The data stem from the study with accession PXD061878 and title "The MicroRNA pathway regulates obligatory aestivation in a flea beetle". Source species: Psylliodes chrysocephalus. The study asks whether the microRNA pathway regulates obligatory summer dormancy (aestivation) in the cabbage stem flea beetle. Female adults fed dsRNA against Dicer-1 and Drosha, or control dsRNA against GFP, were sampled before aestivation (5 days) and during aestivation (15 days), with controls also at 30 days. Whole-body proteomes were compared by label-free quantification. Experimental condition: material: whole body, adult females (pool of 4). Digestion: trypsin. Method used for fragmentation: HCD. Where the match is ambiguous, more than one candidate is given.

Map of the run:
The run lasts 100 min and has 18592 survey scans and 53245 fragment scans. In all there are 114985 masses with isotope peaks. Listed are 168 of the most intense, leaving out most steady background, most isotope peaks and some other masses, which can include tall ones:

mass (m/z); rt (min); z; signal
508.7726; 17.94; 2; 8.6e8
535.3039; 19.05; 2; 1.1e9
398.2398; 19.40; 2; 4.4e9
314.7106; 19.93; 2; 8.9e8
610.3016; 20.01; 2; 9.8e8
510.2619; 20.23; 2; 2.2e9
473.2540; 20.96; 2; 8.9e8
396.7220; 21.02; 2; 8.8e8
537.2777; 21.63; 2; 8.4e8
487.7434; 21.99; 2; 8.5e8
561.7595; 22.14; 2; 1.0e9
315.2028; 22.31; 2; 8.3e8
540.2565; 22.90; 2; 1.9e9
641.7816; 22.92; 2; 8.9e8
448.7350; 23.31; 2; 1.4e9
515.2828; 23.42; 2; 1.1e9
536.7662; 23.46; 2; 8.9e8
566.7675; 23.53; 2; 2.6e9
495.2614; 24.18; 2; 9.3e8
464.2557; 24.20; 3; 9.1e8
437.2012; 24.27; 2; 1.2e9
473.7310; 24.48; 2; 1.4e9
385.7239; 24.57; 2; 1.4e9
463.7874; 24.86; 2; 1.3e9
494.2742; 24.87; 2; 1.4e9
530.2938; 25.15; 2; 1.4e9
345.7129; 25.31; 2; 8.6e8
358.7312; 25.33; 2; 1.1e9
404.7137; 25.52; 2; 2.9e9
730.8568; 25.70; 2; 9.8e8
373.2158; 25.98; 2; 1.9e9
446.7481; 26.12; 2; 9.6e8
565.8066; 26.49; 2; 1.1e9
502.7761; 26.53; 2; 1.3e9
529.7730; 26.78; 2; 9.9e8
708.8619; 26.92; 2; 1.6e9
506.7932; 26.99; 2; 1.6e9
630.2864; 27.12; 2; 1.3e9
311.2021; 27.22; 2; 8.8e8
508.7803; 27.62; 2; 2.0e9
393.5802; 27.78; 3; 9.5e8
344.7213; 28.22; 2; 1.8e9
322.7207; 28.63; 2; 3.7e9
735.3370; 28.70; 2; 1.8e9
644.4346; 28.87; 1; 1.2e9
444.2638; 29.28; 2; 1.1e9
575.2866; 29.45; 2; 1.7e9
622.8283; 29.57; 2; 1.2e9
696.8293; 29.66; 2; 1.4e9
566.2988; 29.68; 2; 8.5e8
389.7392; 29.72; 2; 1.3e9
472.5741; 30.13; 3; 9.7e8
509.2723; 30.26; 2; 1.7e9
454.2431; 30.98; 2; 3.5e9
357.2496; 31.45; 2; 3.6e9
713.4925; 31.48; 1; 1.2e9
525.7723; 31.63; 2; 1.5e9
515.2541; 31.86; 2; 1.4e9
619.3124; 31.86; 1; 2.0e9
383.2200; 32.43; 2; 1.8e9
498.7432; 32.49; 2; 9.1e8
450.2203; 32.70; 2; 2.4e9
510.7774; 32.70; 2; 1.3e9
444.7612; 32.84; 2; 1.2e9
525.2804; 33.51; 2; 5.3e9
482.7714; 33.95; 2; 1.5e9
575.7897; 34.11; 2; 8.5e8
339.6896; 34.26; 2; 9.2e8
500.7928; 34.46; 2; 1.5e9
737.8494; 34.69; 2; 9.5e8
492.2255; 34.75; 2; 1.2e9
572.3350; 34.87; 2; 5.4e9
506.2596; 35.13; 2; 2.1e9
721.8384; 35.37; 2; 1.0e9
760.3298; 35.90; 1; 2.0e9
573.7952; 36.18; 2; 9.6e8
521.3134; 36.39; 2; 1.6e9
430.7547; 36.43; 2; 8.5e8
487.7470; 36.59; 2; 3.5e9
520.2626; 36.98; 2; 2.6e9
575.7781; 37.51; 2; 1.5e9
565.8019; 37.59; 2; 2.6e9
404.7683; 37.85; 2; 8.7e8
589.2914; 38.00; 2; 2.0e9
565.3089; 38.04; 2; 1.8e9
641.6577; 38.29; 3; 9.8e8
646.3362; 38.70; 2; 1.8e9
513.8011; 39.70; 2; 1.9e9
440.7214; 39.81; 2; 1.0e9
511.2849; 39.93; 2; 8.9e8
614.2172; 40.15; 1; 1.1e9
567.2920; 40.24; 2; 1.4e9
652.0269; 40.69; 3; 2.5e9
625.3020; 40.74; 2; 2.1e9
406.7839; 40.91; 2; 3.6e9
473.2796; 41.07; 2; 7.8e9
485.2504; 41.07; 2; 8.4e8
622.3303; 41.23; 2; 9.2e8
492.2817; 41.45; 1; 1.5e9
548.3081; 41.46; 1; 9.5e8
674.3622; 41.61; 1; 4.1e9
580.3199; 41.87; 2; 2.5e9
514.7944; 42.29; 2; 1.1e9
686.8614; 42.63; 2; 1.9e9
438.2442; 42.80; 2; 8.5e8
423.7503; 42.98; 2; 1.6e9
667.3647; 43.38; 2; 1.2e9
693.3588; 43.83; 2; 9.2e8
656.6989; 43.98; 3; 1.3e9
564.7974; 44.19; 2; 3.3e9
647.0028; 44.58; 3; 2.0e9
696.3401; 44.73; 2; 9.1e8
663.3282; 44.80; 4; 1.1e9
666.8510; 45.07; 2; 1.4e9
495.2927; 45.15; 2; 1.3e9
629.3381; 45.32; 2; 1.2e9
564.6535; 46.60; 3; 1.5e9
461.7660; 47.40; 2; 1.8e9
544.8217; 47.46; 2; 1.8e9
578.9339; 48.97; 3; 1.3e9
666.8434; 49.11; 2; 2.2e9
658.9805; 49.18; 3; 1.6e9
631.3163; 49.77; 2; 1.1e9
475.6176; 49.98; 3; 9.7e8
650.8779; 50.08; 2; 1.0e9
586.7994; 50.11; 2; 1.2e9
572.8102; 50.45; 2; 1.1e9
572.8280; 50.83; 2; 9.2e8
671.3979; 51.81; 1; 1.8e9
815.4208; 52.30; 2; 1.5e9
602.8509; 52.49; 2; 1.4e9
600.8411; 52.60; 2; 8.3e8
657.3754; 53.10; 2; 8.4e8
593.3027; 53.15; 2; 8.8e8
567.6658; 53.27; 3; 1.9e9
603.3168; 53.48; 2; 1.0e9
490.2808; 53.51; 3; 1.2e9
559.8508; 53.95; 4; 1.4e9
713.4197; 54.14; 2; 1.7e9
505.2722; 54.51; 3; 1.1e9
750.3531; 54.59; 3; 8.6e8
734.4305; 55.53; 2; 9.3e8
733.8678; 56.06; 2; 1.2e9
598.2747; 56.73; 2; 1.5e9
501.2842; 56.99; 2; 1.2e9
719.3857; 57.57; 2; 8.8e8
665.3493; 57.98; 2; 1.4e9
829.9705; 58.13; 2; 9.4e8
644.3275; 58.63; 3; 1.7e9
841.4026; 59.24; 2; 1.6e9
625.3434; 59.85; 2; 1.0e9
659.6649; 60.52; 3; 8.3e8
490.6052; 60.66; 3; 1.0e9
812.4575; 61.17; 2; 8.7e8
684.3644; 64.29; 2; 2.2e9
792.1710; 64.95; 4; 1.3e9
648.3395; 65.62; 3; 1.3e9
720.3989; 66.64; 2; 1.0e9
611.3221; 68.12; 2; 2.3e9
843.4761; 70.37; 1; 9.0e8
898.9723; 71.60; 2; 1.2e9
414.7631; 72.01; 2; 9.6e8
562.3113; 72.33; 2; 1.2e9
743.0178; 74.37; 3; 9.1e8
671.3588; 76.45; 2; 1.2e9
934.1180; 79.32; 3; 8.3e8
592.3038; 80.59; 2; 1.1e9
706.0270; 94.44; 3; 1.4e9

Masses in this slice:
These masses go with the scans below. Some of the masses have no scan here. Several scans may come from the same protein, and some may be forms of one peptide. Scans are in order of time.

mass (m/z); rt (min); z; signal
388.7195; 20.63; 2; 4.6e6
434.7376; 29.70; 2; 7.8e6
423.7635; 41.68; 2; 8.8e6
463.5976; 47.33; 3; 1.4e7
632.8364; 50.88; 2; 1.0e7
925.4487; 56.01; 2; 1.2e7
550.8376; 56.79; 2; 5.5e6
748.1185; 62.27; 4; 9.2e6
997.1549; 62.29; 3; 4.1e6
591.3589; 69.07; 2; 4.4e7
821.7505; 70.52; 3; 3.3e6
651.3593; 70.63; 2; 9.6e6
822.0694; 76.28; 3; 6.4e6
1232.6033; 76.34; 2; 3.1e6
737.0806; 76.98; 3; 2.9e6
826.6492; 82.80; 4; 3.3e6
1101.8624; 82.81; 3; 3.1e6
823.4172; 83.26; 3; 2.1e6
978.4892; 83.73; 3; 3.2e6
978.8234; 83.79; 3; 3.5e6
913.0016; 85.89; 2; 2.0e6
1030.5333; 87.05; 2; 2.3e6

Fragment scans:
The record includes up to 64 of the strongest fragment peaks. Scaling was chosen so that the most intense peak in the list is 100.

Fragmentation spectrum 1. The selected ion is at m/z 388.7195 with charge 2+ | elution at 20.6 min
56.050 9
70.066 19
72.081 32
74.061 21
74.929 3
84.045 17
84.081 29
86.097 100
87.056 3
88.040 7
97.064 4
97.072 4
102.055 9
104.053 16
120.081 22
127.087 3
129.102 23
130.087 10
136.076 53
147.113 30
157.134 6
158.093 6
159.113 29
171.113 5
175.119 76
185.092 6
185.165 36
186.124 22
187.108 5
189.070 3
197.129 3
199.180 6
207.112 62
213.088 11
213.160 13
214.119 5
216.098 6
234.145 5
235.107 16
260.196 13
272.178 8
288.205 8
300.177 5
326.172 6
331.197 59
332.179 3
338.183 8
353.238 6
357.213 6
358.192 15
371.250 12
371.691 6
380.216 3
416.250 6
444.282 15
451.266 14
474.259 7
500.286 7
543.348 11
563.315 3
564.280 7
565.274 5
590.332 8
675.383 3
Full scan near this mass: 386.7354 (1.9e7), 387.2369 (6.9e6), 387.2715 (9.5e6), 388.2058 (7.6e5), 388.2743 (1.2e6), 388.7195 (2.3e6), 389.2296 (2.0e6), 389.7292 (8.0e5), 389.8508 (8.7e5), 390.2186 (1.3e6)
Best candidate: unknown

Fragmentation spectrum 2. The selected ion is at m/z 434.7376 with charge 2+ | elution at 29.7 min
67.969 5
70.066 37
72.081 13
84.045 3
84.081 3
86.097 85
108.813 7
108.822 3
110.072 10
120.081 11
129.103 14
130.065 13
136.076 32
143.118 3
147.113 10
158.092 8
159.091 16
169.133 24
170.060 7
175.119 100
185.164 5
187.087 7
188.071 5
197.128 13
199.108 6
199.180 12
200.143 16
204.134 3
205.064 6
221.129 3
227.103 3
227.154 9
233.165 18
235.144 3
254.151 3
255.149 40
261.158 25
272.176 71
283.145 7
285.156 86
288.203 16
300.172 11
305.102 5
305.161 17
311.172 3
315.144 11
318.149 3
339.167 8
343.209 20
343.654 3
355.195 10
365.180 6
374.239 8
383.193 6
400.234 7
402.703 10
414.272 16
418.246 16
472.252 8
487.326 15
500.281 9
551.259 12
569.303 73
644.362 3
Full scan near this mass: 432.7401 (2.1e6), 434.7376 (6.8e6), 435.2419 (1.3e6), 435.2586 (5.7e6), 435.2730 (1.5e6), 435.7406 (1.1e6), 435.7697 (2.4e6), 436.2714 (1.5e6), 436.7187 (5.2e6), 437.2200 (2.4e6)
Best candidate: WLPEAPR, 98%
Ion assignments:
- immonium P, 70.066
- immonium E-H2O, 84.045
- immonium L/I, 86.097
- y1-NH3, 158.092
- immonium W, 159.091
- y1, 175.119
- int(PE-CO), 199.108
- int(PE), 227.103
- y2-NH3, 255.149
- y2, 272.176
- y5++, 285.156
- b2, 300.172
- y3, 343.209
- y4, 472.252
- y5, 569.303

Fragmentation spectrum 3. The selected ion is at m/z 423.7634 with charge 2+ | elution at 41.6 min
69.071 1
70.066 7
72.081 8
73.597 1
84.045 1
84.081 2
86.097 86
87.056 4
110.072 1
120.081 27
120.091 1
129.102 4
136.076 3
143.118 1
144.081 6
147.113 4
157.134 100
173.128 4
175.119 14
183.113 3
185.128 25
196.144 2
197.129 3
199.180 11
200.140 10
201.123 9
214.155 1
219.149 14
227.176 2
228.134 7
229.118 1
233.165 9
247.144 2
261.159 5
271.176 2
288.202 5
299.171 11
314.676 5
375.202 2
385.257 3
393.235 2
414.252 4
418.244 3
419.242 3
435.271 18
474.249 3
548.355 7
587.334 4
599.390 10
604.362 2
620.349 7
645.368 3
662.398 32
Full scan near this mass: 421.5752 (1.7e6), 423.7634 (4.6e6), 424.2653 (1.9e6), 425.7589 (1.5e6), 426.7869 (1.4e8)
Best candidate: AINIFIR, 98%
Ion assignments:
- immonium L/I, 86.097
- immonium N, 87.056
- immonium F, 120.081
- a2, 157.134
- y1, 175.119
- b2, 185.128
- int(IN-CO), 200.140
- int(IN), 228.134
- int(IF-CO), 233.165
- int(IF), 261.159
- a3, 271.176
- y2, 288.202
- b3, 299.171
- int(NIF), 375.202
- y3-NH3, 418.244
- y3, 435.271
- y4, 548.355
- y5-NH3, 645.368
- y5, 662.398

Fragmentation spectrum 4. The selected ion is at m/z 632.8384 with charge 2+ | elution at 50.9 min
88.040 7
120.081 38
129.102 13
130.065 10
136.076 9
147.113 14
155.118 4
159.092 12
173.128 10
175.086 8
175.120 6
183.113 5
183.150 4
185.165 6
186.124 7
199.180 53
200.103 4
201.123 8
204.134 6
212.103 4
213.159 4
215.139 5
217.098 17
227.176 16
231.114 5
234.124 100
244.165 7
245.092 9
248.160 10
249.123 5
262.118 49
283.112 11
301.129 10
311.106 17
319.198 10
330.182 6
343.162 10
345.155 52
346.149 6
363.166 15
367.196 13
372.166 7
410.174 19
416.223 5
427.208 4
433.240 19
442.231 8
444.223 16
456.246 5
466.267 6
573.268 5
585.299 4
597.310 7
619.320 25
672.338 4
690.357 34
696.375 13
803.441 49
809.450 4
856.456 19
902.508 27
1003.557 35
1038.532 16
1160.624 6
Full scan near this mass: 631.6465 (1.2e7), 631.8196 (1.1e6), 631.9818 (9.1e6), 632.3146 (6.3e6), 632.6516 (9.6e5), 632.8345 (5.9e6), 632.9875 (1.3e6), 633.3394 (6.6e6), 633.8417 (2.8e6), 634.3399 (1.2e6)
Best candidate: NFTVLAWNATK, 99%
Ion assignments:
- immonium F, 120.081
- y1-H2O, 129.102
- y1, 147.113
- immonium W, 159.092
- int(TV-CO), 173.128
- int(TV-H2O), 183.113
- int(VL-CO), 185.165
- int(TV), 201.123
- int(VL), 213.159
- int(FT-H2O), 231.114
- a2, 234.124
- b2-NH3, 245.092
- y2, 248.160
- int(FT), 249.123
- b2, 262.118
- int(WN), 301.129
- y3, 319.198
- b3-H2O, 345.155
- b3, 363.166
- int(AWN), 372.166
- y4, 433.240
- b4-H2O, 444.223
- y5, 619.320
- y6, 690.357
- y7, 803.441
- y8, 902.508
- y9, 1003.557
Likely co-fragmented peptide: IINDIVMVYGK [z=2] - y2 204.134, b2 227.176, y3 367.196, b4 456.246, y4 466.267, y5 597.310, y6 696.375, y9 1038.532

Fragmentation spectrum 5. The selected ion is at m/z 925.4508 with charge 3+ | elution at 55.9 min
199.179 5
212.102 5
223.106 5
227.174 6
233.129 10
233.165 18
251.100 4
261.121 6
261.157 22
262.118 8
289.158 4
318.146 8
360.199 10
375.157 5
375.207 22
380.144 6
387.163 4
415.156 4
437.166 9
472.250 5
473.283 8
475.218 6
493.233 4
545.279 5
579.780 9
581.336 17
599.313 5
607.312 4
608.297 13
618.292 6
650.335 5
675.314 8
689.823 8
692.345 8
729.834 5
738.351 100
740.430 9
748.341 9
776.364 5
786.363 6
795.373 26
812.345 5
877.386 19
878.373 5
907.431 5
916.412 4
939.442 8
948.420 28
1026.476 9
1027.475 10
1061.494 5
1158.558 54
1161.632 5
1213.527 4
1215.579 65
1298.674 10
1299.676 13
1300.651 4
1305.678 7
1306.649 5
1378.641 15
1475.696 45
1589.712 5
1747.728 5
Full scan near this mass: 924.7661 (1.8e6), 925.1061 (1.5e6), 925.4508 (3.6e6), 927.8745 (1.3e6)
Best candidate: unassigned
Part of the spectrum fits: LFNPYGPIAEC(cam)DIANR [z=2] - b2 261.157, y3 360.199, y4 473.283, b6 692.345, y6 748.341, y7 877.386, y8 948.420, y10 1158.558, y11 1215.579, y12 1378.641, y13 1475.696

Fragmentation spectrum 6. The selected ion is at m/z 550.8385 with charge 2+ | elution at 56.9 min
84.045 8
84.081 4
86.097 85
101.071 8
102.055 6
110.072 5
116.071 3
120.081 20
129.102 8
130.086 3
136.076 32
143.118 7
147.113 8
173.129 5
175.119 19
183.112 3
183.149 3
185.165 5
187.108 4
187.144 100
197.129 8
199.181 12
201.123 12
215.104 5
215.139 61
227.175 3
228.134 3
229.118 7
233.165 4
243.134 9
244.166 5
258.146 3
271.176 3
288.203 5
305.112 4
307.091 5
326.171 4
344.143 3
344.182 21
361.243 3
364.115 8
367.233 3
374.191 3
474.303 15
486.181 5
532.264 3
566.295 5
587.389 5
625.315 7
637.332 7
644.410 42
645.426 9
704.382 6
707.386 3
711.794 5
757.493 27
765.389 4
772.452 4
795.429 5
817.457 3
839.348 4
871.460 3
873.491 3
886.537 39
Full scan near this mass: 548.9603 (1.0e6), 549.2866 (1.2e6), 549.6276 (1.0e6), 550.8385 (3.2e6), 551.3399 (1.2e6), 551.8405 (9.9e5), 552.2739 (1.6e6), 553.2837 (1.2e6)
Best candidate: TLELGISVLR, 99%
Ion assignments:
- immonium E-H2O, 84.045
- immonium L/I, 86.097
- immonium E, 102.055
- int(IS-CO), 173.129
- y1, 175.119
- int(IS-H2O), 183.112
- int(SV), 187.108
- a2, 187.144
- b2-H2O, 197.129
- int(IS), 201.123
- b2, 215.139
- int(LE), 243.134
- int(GIS), 258.146
- y2-NH3, 271.176
- y2, 288.203
- b3-H2O, 326.171
- b3, 344.182
- y4, 474.303
- y5, 587.389
- y6, 644.410
- y7, 757.493
- y8, 886.537

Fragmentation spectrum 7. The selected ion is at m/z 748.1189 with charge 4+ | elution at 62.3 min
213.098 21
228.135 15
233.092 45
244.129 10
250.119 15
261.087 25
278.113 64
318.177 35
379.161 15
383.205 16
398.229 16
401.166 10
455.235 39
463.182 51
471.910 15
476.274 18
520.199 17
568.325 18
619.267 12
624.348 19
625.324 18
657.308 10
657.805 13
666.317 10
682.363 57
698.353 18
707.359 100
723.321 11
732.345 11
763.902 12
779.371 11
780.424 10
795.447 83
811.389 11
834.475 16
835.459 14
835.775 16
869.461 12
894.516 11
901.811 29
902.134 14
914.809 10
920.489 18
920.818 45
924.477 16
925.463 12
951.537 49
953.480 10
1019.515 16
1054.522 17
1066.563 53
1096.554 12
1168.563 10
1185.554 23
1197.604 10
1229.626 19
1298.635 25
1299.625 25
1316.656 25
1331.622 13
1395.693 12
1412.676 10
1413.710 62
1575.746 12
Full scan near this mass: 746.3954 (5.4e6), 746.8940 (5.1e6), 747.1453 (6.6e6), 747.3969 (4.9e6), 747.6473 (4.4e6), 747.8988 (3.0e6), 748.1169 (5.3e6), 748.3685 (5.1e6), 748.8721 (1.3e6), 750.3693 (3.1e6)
Best candidate: YNTC(cam)LWLHSGVMLPSYDGVINLHGNK selected as M+1, 99%
Ion assignments:
- int(IN), 228.135
- y2-NH3, 244.129
- a2, 250.119
- b2-NH3, 261.087
- b2, 278.113
- y3, 318.177
- b3, 379.161
- y7++, 398.229
- y4, 455.235
- int(PSYD), 463.182
- y13+++, 471.910
- y9++, 476.274
- y5, 568.325
- b11-H2O++, 657.308
- b11-NH3++, 657.805
- b11++, 666.317
- y6, 682.363
- y13-H2O++, 698.353
- y13++, 707.359
- b12-NH3++, 723.321
- y14++, 763.902
- b13-H2O++, 779.371
- y7, 795.447
- y8, 894.516
- y9, 951.537
- y19++, 1019.515
- y10, 1066.563
- y11, 1229.626
- y12-NH3, 1299.625
- y12, 1316.656
- b11, 1331.622
- y13-H2O, 1395.693
- b25-H2O++, 1412.676
- y13, 1413.710
- b13, 1575.746

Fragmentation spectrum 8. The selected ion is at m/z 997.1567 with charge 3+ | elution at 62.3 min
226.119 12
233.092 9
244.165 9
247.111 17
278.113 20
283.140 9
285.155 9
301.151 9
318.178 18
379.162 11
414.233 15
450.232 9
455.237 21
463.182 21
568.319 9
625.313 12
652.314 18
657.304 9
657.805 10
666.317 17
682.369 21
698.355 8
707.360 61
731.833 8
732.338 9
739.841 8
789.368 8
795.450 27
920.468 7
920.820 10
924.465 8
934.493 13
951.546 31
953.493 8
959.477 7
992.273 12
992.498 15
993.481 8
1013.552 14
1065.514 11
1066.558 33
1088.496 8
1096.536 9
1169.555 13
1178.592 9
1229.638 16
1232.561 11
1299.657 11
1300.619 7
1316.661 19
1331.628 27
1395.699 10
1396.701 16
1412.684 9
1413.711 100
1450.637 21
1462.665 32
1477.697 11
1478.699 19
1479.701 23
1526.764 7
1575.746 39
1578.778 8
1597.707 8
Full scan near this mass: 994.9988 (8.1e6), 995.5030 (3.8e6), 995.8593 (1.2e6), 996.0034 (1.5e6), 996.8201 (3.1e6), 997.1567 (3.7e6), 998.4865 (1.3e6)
Best candidate: YNTC(cam)LWLHSGVMLPSYDGVINLHGNK selected as M+1, 99%
Ion assignments:
- b2, 278.113
- y3-NH3, 301.151
- y3, 318.178
- b3, 379.162
- y4, 455.237
- int(PSYD), 463.182
- y5, 568.319
- b11-H2O++, 657.304
- b11-NH3++, 657.805
- b11++, 666.317
- y6, 682.369
- y13-H2O++, 698.355
- y13++, 707.360
- b12++, 731.833
- b12++ 13C, 732.338
- y7, 795.450
- y9, 951.546
- y10, 1066.558
- b8, 1088.496
- y11, 1229.638
- b10, 1232.561
- y12-NH3, 1299.657
- y12, 1316.661
- b11, 1331.628
- y13-H2O, 1395.699
- y13-NH3, 1396.701
- b25-H2O++, 1412.684
- y13, 1413.711
- b12, 1462.665
- b13, 1575.746

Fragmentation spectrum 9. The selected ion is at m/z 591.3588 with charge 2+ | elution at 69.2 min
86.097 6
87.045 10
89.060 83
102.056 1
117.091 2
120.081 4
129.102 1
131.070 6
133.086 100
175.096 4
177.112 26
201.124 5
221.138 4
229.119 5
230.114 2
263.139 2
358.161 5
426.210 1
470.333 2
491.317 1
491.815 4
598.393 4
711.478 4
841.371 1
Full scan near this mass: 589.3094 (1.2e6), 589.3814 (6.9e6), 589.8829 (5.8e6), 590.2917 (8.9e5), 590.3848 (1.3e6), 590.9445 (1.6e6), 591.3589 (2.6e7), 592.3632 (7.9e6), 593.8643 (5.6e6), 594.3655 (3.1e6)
Best candidate: DLEIIGAPIIK, 90%
Ion assignments:
- immonium L/I, 86.097
- immonium E, 102.056
- y1-H2O, 129.102
- a2, 201.124
- b2, 229.119
- b3, 358.161
- y4, 470.333
- y6, 598.393
- y7, 711.478

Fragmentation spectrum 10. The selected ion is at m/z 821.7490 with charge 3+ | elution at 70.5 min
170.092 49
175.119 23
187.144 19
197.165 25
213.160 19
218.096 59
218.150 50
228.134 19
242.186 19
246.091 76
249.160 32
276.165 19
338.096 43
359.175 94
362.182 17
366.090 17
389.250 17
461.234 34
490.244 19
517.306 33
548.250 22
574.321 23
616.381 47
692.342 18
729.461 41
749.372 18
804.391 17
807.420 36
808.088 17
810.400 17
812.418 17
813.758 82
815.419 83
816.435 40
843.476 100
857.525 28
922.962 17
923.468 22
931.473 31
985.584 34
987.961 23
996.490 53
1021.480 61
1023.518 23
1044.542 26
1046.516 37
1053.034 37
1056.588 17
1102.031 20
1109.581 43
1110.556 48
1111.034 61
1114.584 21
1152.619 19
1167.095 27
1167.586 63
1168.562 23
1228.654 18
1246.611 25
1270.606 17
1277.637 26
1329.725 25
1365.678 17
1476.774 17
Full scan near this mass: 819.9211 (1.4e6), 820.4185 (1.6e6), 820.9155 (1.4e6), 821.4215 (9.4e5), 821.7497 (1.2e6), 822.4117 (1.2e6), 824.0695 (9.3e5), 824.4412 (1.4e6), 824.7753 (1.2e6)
Best candidate: NMLLFAC(cam)HFTNEGAQLVQLTR, 99%
Ion assignments:
- y1, 175.119
- a2, 218.096
- b2, 246.091
- y2, 276.165
- b3, 359.175
- y3, 389.250
- y4, 517.306
- y5, 616.381
- y6, 729.461
- y14++, 807.420
- y7, 857.525
- y16++, 922.962
- y16++ 13C, 923.468
- y9, 985.584
- y17-NH3++, 987.961
- y17++, 996.490
- y18++, 1053.034
- y19++, 1109.581
- y11, 1228.654
- y12, 1329.725
- y13, 1476.774

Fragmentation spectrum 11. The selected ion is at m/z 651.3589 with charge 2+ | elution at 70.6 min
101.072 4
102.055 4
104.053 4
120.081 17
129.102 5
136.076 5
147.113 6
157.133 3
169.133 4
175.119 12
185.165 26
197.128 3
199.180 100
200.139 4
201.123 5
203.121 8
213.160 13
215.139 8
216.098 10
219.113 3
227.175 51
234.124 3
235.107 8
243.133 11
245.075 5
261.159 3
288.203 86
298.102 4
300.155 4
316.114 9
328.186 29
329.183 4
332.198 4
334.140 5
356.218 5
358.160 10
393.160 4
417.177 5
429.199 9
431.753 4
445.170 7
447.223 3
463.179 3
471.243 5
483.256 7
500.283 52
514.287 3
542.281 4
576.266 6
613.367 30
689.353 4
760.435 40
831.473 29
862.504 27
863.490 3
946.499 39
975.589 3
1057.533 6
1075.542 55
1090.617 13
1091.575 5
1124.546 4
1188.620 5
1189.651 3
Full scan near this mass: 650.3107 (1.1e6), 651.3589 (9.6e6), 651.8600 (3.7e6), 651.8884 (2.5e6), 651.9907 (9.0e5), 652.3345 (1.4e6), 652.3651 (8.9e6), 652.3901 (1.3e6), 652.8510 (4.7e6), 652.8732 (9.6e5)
Best candidate: LLEDAFLPDLR, 99%
Ion assignments:
- immonium E, 102.055
- immonium F, 120.081
- y1, 175.119
- a2, 199.180
- int(LE-CO), 215.139
- int(AF), 219.113
- b2, 227.175
- int(LE), 243.133
- int(ED), 245.075
- int(FL), 261.159
- y2, 288.203
- int(EDA-H2O), 298.102
- int(EDA), 316.114
- int(AFL), 332.198
- int(DAF), 334.140
- b3, 356.218
- int(LED), 358.160
- int(LEDA), 429.199
- int(DAFL), 447.223
- int(EDAF), 463.179
- b4, 471.243
- y4-NH3, 483.256
- y4, 500.283
- a5, 514.287
- b5, 542.281
- y5, 613.367
- b6, 689.353
- y6, 760.435
- y7, 831.473
- y8, 946.499
- y9-H2O, 1057.533
- y9, 1075.542
- y10, 1188.620

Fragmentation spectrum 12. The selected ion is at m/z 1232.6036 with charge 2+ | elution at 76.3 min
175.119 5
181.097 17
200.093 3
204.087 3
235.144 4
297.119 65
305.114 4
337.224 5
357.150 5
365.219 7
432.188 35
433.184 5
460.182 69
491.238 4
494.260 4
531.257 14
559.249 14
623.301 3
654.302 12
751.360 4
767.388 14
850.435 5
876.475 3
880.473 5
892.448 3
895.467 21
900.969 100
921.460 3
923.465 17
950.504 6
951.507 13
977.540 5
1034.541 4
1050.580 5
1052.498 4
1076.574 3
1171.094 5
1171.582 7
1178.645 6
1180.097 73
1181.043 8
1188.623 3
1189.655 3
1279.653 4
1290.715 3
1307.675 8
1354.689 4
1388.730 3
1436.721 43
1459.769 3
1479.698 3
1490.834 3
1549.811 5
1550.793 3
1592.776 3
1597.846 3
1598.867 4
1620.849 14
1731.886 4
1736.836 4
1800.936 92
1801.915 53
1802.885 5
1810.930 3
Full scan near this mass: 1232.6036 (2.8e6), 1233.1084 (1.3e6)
Best candidate: FYSEAENYASLLDATLHTVYR selected as M+1, 40% or DLNGRYHTGFNIAQTTNKNGSR, 20%
More than one sequence is compatible with the scan.
Ion assignments for the first candidate:
- y1, 175.119
- y10, 1188.623
- y12, 1388.730
- y13, 1459.769

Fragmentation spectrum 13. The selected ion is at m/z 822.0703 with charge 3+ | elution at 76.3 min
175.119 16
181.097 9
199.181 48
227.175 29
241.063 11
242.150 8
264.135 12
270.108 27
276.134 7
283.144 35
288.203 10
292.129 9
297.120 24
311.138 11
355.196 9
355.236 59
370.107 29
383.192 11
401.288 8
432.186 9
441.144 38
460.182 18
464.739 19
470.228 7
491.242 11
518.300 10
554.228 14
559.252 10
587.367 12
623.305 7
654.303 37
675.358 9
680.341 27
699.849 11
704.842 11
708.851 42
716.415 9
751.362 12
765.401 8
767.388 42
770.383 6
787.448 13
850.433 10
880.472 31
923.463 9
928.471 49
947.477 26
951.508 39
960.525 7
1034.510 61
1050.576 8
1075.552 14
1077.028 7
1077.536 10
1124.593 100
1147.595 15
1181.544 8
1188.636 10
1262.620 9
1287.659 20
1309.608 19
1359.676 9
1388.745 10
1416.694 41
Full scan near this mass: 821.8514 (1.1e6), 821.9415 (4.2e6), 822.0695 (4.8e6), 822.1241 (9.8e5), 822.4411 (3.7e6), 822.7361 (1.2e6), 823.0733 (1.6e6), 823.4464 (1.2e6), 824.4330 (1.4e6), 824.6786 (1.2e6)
Best candidate: FYSEAENYASLLDATLHTVYR selected as M+1, 85%
Ion assignments:
- y1, 175.119
- a2, 283.144
- b2, 311.138
- y5, 675.358
- y8, 960.525
- y9, 1075.552
- y19++, 1077.028
- y19++ 13C, 1077.536
- y10, 1188.636
- y12, 1388.745

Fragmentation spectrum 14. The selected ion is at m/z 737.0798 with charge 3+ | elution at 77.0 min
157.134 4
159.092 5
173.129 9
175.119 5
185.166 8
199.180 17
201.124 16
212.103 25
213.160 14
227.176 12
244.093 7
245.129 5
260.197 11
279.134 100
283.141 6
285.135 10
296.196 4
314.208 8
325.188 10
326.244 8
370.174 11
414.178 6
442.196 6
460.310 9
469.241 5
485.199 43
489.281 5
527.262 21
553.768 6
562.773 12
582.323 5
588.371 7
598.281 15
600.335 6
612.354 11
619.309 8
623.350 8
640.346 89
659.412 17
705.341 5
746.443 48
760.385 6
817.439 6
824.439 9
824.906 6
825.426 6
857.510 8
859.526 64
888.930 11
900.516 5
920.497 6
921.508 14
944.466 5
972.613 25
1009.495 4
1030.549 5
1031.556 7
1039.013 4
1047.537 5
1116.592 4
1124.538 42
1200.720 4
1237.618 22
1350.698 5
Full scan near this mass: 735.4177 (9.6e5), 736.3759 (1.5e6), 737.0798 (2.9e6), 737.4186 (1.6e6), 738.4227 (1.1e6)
Best candidate: HFELLPSGQDLILSAQTVLK, 99%
Ion assignments:
- int(LS-CO), 173.129
- int(VL-CO), 185.166
- int(LL-CO), 199.180
- int(LS), 201.124
- int(VL), 213.160
- int(LL), 227.176
- int(QD), 244.093
- y2, 260.197
- b2, 285.135
- int(ILS-H2O), 296.196
- int(ILS), 314.208
- int(PSGQ), 370.174
- b3, 414.178
- y4, 460.310
- int(PSGQD), 485.199
- b4, 527.262
- b10-H2O++, 553.768
- b10++, 562.773
- y5, 588.371
- int(PSGQDL), 598.281
- a5, 612.354
- b11++, 619.309
- b5, 640.346
- y6, 659.412
- y7, 746.443
- b7, 824.439
- y8, 859.526
- y9, 972.613
- b10, 1124.538
- y11, 1200.720
- b11, 1237.618
- b12, 1350.698

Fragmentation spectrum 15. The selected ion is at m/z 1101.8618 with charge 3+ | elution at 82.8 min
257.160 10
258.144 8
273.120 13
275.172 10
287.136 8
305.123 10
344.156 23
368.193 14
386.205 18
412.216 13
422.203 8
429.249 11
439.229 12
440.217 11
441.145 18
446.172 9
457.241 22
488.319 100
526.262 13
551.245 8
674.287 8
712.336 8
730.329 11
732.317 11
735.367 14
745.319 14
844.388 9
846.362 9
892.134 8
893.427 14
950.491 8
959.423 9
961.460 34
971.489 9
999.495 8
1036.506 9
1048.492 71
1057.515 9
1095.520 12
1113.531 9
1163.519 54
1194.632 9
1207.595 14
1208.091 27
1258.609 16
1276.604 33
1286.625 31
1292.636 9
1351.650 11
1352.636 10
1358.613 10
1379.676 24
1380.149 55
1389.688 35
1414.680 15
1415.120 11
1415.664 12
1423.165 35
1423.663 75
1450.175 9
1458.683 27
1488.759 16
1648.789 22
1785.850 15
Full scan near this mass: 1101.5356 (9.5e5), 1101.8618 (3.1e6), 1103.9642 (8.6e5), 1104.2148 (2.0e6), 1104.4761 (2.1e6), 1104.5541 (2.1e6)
Best candidate: LGSQASGEGTGMLDVLHC(cam)VLIDSPEALNMMR selected as M+2, 99%
Ion assignments:
- b3, 258.144
- int(GSQ), 273.120
- int(SQA), 287.136
- int(GSQA), 344.156
- b4-H2O, 368.193
- b4, 386.205
- a5, 429.249
- b5-H2O, 439.229
- b5-NH3, 440.217
- b5, 457.241
- b6-H2O, 526.262
- y4, 551.245
- b8-H2O, 712.336
- b8, 730.329
- y6, 735.367
- y15++, 893.427
- y8, 961.460
- y17++, 999.495
- y9, 1048.492
- precursor-NH3+++, 1095.520
- y10, 1163.519
- y21++, 1207.595
- y21++ 13C, 1208.091
- y11, 1276.604
- y23++, 1286.625
- y12, 1389.688
- y26++, 1423.165
- y26++ 13C, 1423.663
- y27-NH3++, 1450.175
- y27++, 1458.683
- y13, 1488.759
- y14, 1648.789
- y15, 1785.850

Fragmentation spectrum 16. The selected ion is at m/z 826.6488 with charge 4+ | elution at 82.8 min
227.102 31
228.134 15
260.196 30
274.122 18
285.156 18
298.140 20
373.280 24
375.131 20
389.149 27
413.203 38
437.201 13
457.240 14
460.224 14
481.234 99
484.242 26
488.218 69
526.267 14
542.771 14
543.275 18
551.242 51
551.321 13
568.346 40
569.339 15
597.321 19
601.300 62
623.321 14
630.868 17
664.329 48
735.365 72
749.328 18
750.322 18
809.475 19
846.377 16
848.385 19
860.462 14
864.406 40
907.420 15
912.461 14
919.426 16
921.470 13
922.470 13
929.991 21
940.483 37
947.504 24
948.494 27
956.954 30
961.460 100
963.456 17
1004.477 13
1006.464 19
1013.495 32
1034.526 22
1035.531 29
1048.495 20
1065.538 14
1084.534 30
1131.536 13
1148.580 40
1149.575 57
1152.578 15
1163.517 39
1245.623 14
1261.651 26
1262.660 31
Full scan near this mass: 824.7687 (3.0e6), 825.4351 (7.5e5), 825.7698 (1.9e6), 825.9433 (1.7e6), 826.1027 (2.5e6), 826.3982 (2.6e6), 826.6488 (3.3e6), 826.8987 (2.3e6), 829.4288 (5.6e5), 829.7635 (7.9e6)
Best candidate: LGSQASGEGTGMLDVLHC(cam)VLIDSPEALNMMR selected as M+2, 90%
Ion assignments:
- int(PEA), 298.140
- int(IDSP), 413.203
- y3, 437.201
- b5, 457.240
- y8++, 481.234
- b6-H2O, 526.267
- y4, 551.242
- b7, 601.300
- y5, 664.329
- y6, 735.365
- y7, 864.406
- b18++, 907.420
- b19++, 956.954
- y8, 961.460
- b20-H2O++, 1004.477
- b20++, 1013.495
- y9, 1048.495
- y10, 1163.517

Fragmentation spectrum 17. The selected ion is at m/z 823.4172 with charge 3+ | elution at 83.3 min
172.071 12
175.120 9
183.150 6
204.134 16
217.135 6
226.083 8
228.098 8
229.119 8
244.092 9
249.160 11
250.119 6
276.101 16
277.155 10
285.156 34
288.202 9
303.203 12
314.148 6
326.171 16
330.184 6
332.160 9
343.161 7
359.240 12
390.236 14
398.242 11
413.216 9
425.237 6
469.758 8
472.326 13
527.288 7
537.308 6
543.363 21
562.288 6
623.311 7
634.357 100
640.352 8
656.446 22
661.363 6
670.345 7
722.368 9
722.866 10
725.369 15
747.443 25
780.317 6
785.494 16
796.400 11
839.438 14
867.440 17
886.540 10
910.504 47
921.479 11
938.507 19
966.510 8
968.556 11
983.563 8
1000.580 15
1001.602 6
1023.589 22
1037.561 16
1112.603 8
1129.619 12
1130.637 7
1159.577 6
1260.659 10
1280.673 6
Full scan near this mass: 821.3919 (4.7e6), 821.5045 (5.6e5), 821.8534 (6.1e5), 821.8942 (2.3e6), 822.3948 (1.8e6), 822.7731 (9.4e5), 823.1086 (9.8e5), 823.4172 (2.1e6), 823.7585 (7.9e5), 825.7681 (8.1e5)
Best candidate: GSTPLDVSYSSLMENTELALALR selected as M+1, 99%
Ion assignments:
- y1, 175.120
- b3-H2O, 228.098
- y2, 288.202
- int(PLD), 326.171
- b4, 343.161
- y3, 359.240
- int(PLDV), 425.237
- y4, 472.326
- y5, 543.363
- y6, 656.446
- b7, 670.345
- y7, 785.494
- y8, 886.540
- y9-NH3, 983.563
- y9, 1000.580
- y10-NH3, 1112.603
- y10, 1129.619
- y11, 1260.659

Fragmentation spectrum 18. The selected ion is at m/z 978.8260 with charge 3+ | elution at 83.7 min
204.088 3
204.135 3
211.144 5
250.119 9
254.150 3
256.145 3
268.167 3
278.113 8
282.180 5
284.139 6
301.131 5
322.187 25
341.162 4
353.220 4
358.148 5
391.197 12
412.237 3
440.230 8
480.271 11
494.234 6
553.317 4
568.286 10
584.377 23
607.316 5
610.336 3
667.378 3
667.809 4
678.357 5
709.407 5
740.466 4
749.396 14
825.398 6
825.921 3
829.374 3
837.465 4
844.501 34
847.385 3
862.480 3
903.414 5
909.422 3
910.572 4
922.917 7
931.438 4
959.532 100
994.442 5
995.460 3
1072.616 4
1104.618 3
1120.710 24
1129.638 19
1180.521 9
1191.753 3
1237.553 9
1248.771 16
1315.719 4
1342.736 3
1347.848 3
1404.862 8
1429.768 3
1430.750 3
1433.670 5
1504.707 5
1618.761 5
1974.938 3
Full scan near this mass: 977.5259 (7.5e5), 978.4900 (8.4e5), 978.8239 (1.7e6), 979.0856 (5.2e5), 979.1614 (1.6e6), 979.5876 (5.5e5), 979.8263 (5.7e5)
Best candidate: NYLMSTHFWGPVANWGIPIAAIGDFR selected as M+1, 99%
Ion assignments:
- int(IP), 211.144
- a2, 250.119
- int(GPV), 254.150
- int(PVA), 268.167
- b2, 278.113
- int(PIA), 282.180
- int(NW), 301.131
- y2, 322.187
- int(WGP), 341.162
- int(PIAA), 353.220
- b3, 391.197
- int(WGPV), 440.230
- y9++, 480.271
- y4, 494.234
- int(PVANW), 568.286
- y5, 607.316
- b11++, 667.809
- y6, 678.357
- y7, 749.396
- b7-H2O, 829.374
- b7, 847.385
- y8, 862.480
- b16-NH3++, 922.917
- b16++, 931.438
- y9, 959.532
- b8, 994.442
- y10, 1072.616
- y11, 1129.638
- b9, 1180.521
- b10, 1237.553
- y12, 1315.719
- y13, 1429.768
- b12, 1433.670
- b13, 1504.707
- b14, 1618.761
- b17, 1974.938

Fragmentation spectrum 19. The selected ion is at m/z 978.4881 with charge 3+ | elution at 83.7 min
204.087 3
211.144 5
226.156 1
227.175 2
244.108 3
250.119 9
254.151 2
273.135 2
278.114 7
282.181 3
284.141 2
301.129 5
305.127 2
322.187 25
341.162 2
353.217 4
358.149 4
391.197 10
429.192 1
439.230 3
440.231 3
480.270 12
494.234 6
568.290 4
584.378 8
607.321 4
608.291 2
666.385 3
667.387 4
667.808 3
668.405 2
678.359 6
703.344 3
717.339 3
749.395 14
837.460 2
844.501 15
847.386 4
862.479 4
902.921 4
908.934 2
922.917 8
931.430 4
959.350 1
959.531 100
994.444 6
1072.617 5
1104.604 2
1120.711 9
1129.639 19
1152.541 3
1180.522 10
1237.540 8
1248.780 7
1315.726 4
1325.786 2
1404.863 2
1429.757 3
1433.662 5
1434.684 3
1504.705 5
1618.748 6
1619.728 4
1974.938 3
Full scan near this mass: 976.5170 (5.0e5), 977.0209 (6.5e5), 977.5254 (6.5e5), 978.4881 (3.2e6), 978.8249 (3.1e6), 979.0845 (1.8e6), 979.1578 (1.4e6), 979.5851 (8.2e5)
Best candidate: NYLMSTHFWGPVANWGIPIAAIGDFR, 99%
Ion assignments:
- int(IP), 211.144
- int(WG), 244.108
- a2, 250.119
- int(GPV), 254.151
- int(NW-CO), 273.135
- b2, 278.114
- int(PIA), 282.181
- int(NW), 301.129
- y2, 322.187
- int(WGP), 341.162
- int(PIAA), 353.217
- int(NWG), 358.149
- b3, 391.197
- int(ANWG), 429.192
- int(WGPV), 440.231
- y9++, 480.270
- y4, 494.234
- int(PVANW), 568.290
- y5, 607.321
- b11++, 667.808
- y6, 678.359
- b12++, 717.339
- y7, 749.395
- b7, 847.386
- y8, 862.479
- b15++, 902.921
- b16-NH3++, 922.917
- b16++, 931.430
- y9, 959.531
- b8, 994.444
- y10, 1072.617
- y11, 1129.639
- b9, 1180.522
- b10, 1237.540
- y12, 1315.726
- y13, 1429.757
- b12, 1433.662
- b13, 1504.705
- b14, 1618.748
- b17, 1974.938

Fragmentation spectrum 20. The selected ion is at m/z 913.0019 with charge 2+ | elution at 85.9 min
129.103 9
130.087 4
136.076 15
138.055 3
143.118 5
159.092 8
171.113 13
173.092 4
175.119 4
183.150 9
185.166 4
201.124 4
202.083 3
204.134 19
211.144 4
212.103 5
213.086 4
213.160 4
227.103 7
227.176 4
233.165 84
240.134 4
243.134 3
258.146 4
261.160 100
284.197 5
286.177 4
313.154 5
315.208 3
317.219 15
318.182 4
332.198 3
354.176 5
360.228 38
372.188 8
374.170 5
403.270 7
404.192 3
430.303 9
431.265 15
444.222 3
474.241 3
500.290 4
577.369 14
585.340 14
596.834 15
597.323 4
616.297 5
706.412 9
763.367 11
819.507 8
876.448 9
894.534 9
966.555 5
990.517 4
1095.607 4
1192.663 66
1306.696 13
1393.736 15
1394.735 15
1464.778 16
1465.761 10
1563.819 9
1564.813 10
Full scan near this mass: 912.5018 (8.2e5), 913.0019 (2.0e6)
Best candidate: FIVASNPEFLEFLLGK selected as M+1, 99%
Ion assignments:
- y1-H2O, 129.103
- y1-NH3, 130.087
- int(VA-CO), 143.118
- int(VA), 171.113
- int(IV-CO), 185.166
- int(SN), 202.083
- y2, 204.134
- int(NP), 212.103
- int(IV), 213.160
- int(PE), 227.103
- int(LL), 227.176
- a2, 233.165
- int(VAS-H2O), 240.134
- int(LE), 243.134
- int(VAS), 258.146
- b2, 261.160
- int(IVA), 284.197
- y3, 317.219
- b3, 360.228
- int(VASN), 372.188
- int(PEF), 374.170
- a4, 403.270
- y4, 430.303
- b4, 431.265
- b5-H2O, 500.290
- y5, 577.369
- y10++, 596.834
- int(PEFLE), 616.297
- y6, 706.412
- int(PEFLEF), 763.367
- y8, 966.555
- y9, 1095.607
- y10, 1192.663
- y11, 1306.696
- y12, 1393.736
- y12 13C, 1394.735
- y13, 1464.778

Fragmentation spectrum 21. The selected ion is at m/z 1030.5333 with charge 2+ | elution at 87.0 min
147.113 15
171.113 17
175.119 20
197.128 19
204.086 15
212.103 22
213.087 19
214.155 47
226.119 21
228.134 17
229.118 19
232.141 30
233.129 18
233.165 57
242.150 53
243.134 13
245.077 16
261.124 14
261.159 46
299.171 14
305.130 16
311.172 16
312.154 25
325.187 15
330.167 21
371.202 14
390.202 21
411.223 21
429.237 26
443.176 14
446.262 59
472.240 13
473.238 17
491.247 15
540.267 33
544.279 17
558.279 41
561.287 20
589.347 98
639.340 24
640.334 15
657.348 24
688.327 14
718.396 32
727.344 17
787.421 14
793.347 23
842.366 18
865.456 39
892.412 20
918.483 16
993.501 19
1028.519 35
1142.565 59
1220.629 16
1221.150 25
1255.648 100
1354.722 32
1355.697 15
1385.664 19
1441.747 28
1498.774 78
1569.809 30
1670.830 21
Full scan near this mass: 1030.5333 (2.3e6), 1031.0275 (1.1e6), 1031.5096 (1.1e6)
Best candidate: FLETAGSVLNYFEPFLGR, 99%
Ion assignments:
- int(LG), 171.113
- y1, 175.119
- int(LN), 228.134
- y2, 232.141
- a2, 233.165
- int(LE), 243.134
- b2, 261.159
- b3, 390.202
- b4-H2O, 473.238
- b4, 491.247
- b5-H2O, 544.279
- y5, 589.347
- b7-H2O, 688.327
- y6, 718.396
- y7, 865.456
- b9, 918.483
- y8, 1028.519
- y9, 1142.565
- y10, 1255.648
- y11, 1354.722
- y12, 1441.747
- y13, 1498.774
- y14, 1569.809

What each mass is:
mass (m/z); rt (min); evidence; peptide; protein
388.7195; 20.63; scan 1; unknown; -
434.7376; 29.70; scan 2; WLPEAPR; Cytochrome P450 (A0A9P0CYY6)
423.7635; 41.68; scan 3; AINIFIR; Ryanodine receptor (A0A9P0D3I1)
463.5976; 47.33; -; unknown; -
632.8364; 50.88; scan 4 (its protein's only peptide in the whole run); NFTVLAWNATK; Uncharacterized protein (A0A9P0CIF9) (rests on one peptide)
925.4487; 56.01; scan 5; unknown; -
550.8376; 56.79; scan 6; TLELGISVLR; Ryanodine receptor (A0A9P0D3I1)
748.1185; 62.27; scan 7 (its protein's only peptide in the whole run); YNTC(cam)LWLHSGVMLPSYDGVINLHGNK selected as M+1; Uncharacterized protein (A0A9P0CIF9) (rests on one peptide)
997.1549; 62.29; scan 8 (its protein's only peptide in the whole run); YNTC(cam)LWLHSGVMLPSYDGVINLHGNK selected as M+1; Uncharacterized protein (A0A9P0CIF9) (rests on one peptide)
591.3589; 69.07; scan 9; DLEIIGAPIIK; Ryanodine receptor (A0A9P0D3I1)
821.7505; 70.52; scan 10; NMLLFAC(cam)HFTNEGAQLVQLTR; Mitochondrial pyruvate carrier (A0A9P0GEK2)
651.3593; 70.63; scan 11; LLEDAFLPDLR; Ryanodine receptor (A0A9P0D3I1)
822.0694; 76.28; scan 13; FYSEAENYASLLDATLHTVYR selected as M+1; Ryanodine receptor (A0A9P0D3I1)
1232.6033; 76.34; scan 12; FYSEAENYASLLDATLHTVYR selected as M+1 (only a guess); Ryanodine receptor (A0A9P0D3I1), if the peptide is right
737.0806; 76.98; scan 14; HFELLPSGQDLILSAQTVLK; Cytochrome P450 (A0A9P0CYY6)
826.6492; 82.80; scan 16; LGSQASGEGTGMLDVLHC(cam)VLIDSPEALNMMR selected as M+2; Ryanodine receptor (A0A9P0D3I1)
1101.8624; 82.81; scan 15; LGSQASGEGTGMLDVLHC(cam)VLIDSPEALNMMR selected as M+2; Ryanodine receptor (A0A9P0D3I1)
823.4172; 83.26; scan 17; GSTPLDVSYSSLMENTELALALR selected as M+1; Ryanodine receptor (A0A9P0D3I1)
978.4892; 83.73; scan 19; NYLMSTHFWGPVANWGIPIAAIGDFR; Mitochondrial pyruvate carrier (A0A9P0GEK2)
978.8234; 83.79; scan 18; NYLMSTHFWGPVANWGIPIAAIGDFR selected as M+1; Mitochondrial pyruvate carrier (A0A9P0GEK2)
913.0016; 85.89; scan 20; FIVASNPEFLEFLLGK selected as M+1; Cytochrome P450 (A0A9P0CYY6)
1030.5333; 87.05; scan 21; FLETAGSVLNYFEPFLGR; Ryanodine receptor (A0A9P0D3I1)

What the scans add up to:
- Scans 2, 14 and 20: 3 peptides of Cytochrome P450 (PSYICH_LOCUS8502, A0A9P0CYY6). These scans cover residues 32-38, 78-93 and 466-485 of its 501 residues.
- Scans 3, 6, 9, 11, 13, 15, 16, 17 and 21: 8 peptides of Ryanodine receptor (PSYICH_LOCUS13587, A0A9P0D3I1). These scans cover residues 330-340, 549-579, 2373-2395, 2632-2642, 2679-2699, 3782-3788, 3936-3945 and 4296-4313 of its 5121 residues. Scan 12 may belong here too.
- Scans 4, 7 and 8: 2 peptides of Uncharacterized protein (PSYICH_LOCUS1324, A0A9P0CIF9). These scans cover residues 69-94 and 127-137 of its 150 residues.
- Scans 10, 18 and 19: 2 peptides of Mitochondrial pyruvate carrier (PSYICH_LOCUS9197, A0A9P0GEK2). These scans cover residues 73-98 and 130-150 of its 172 residues.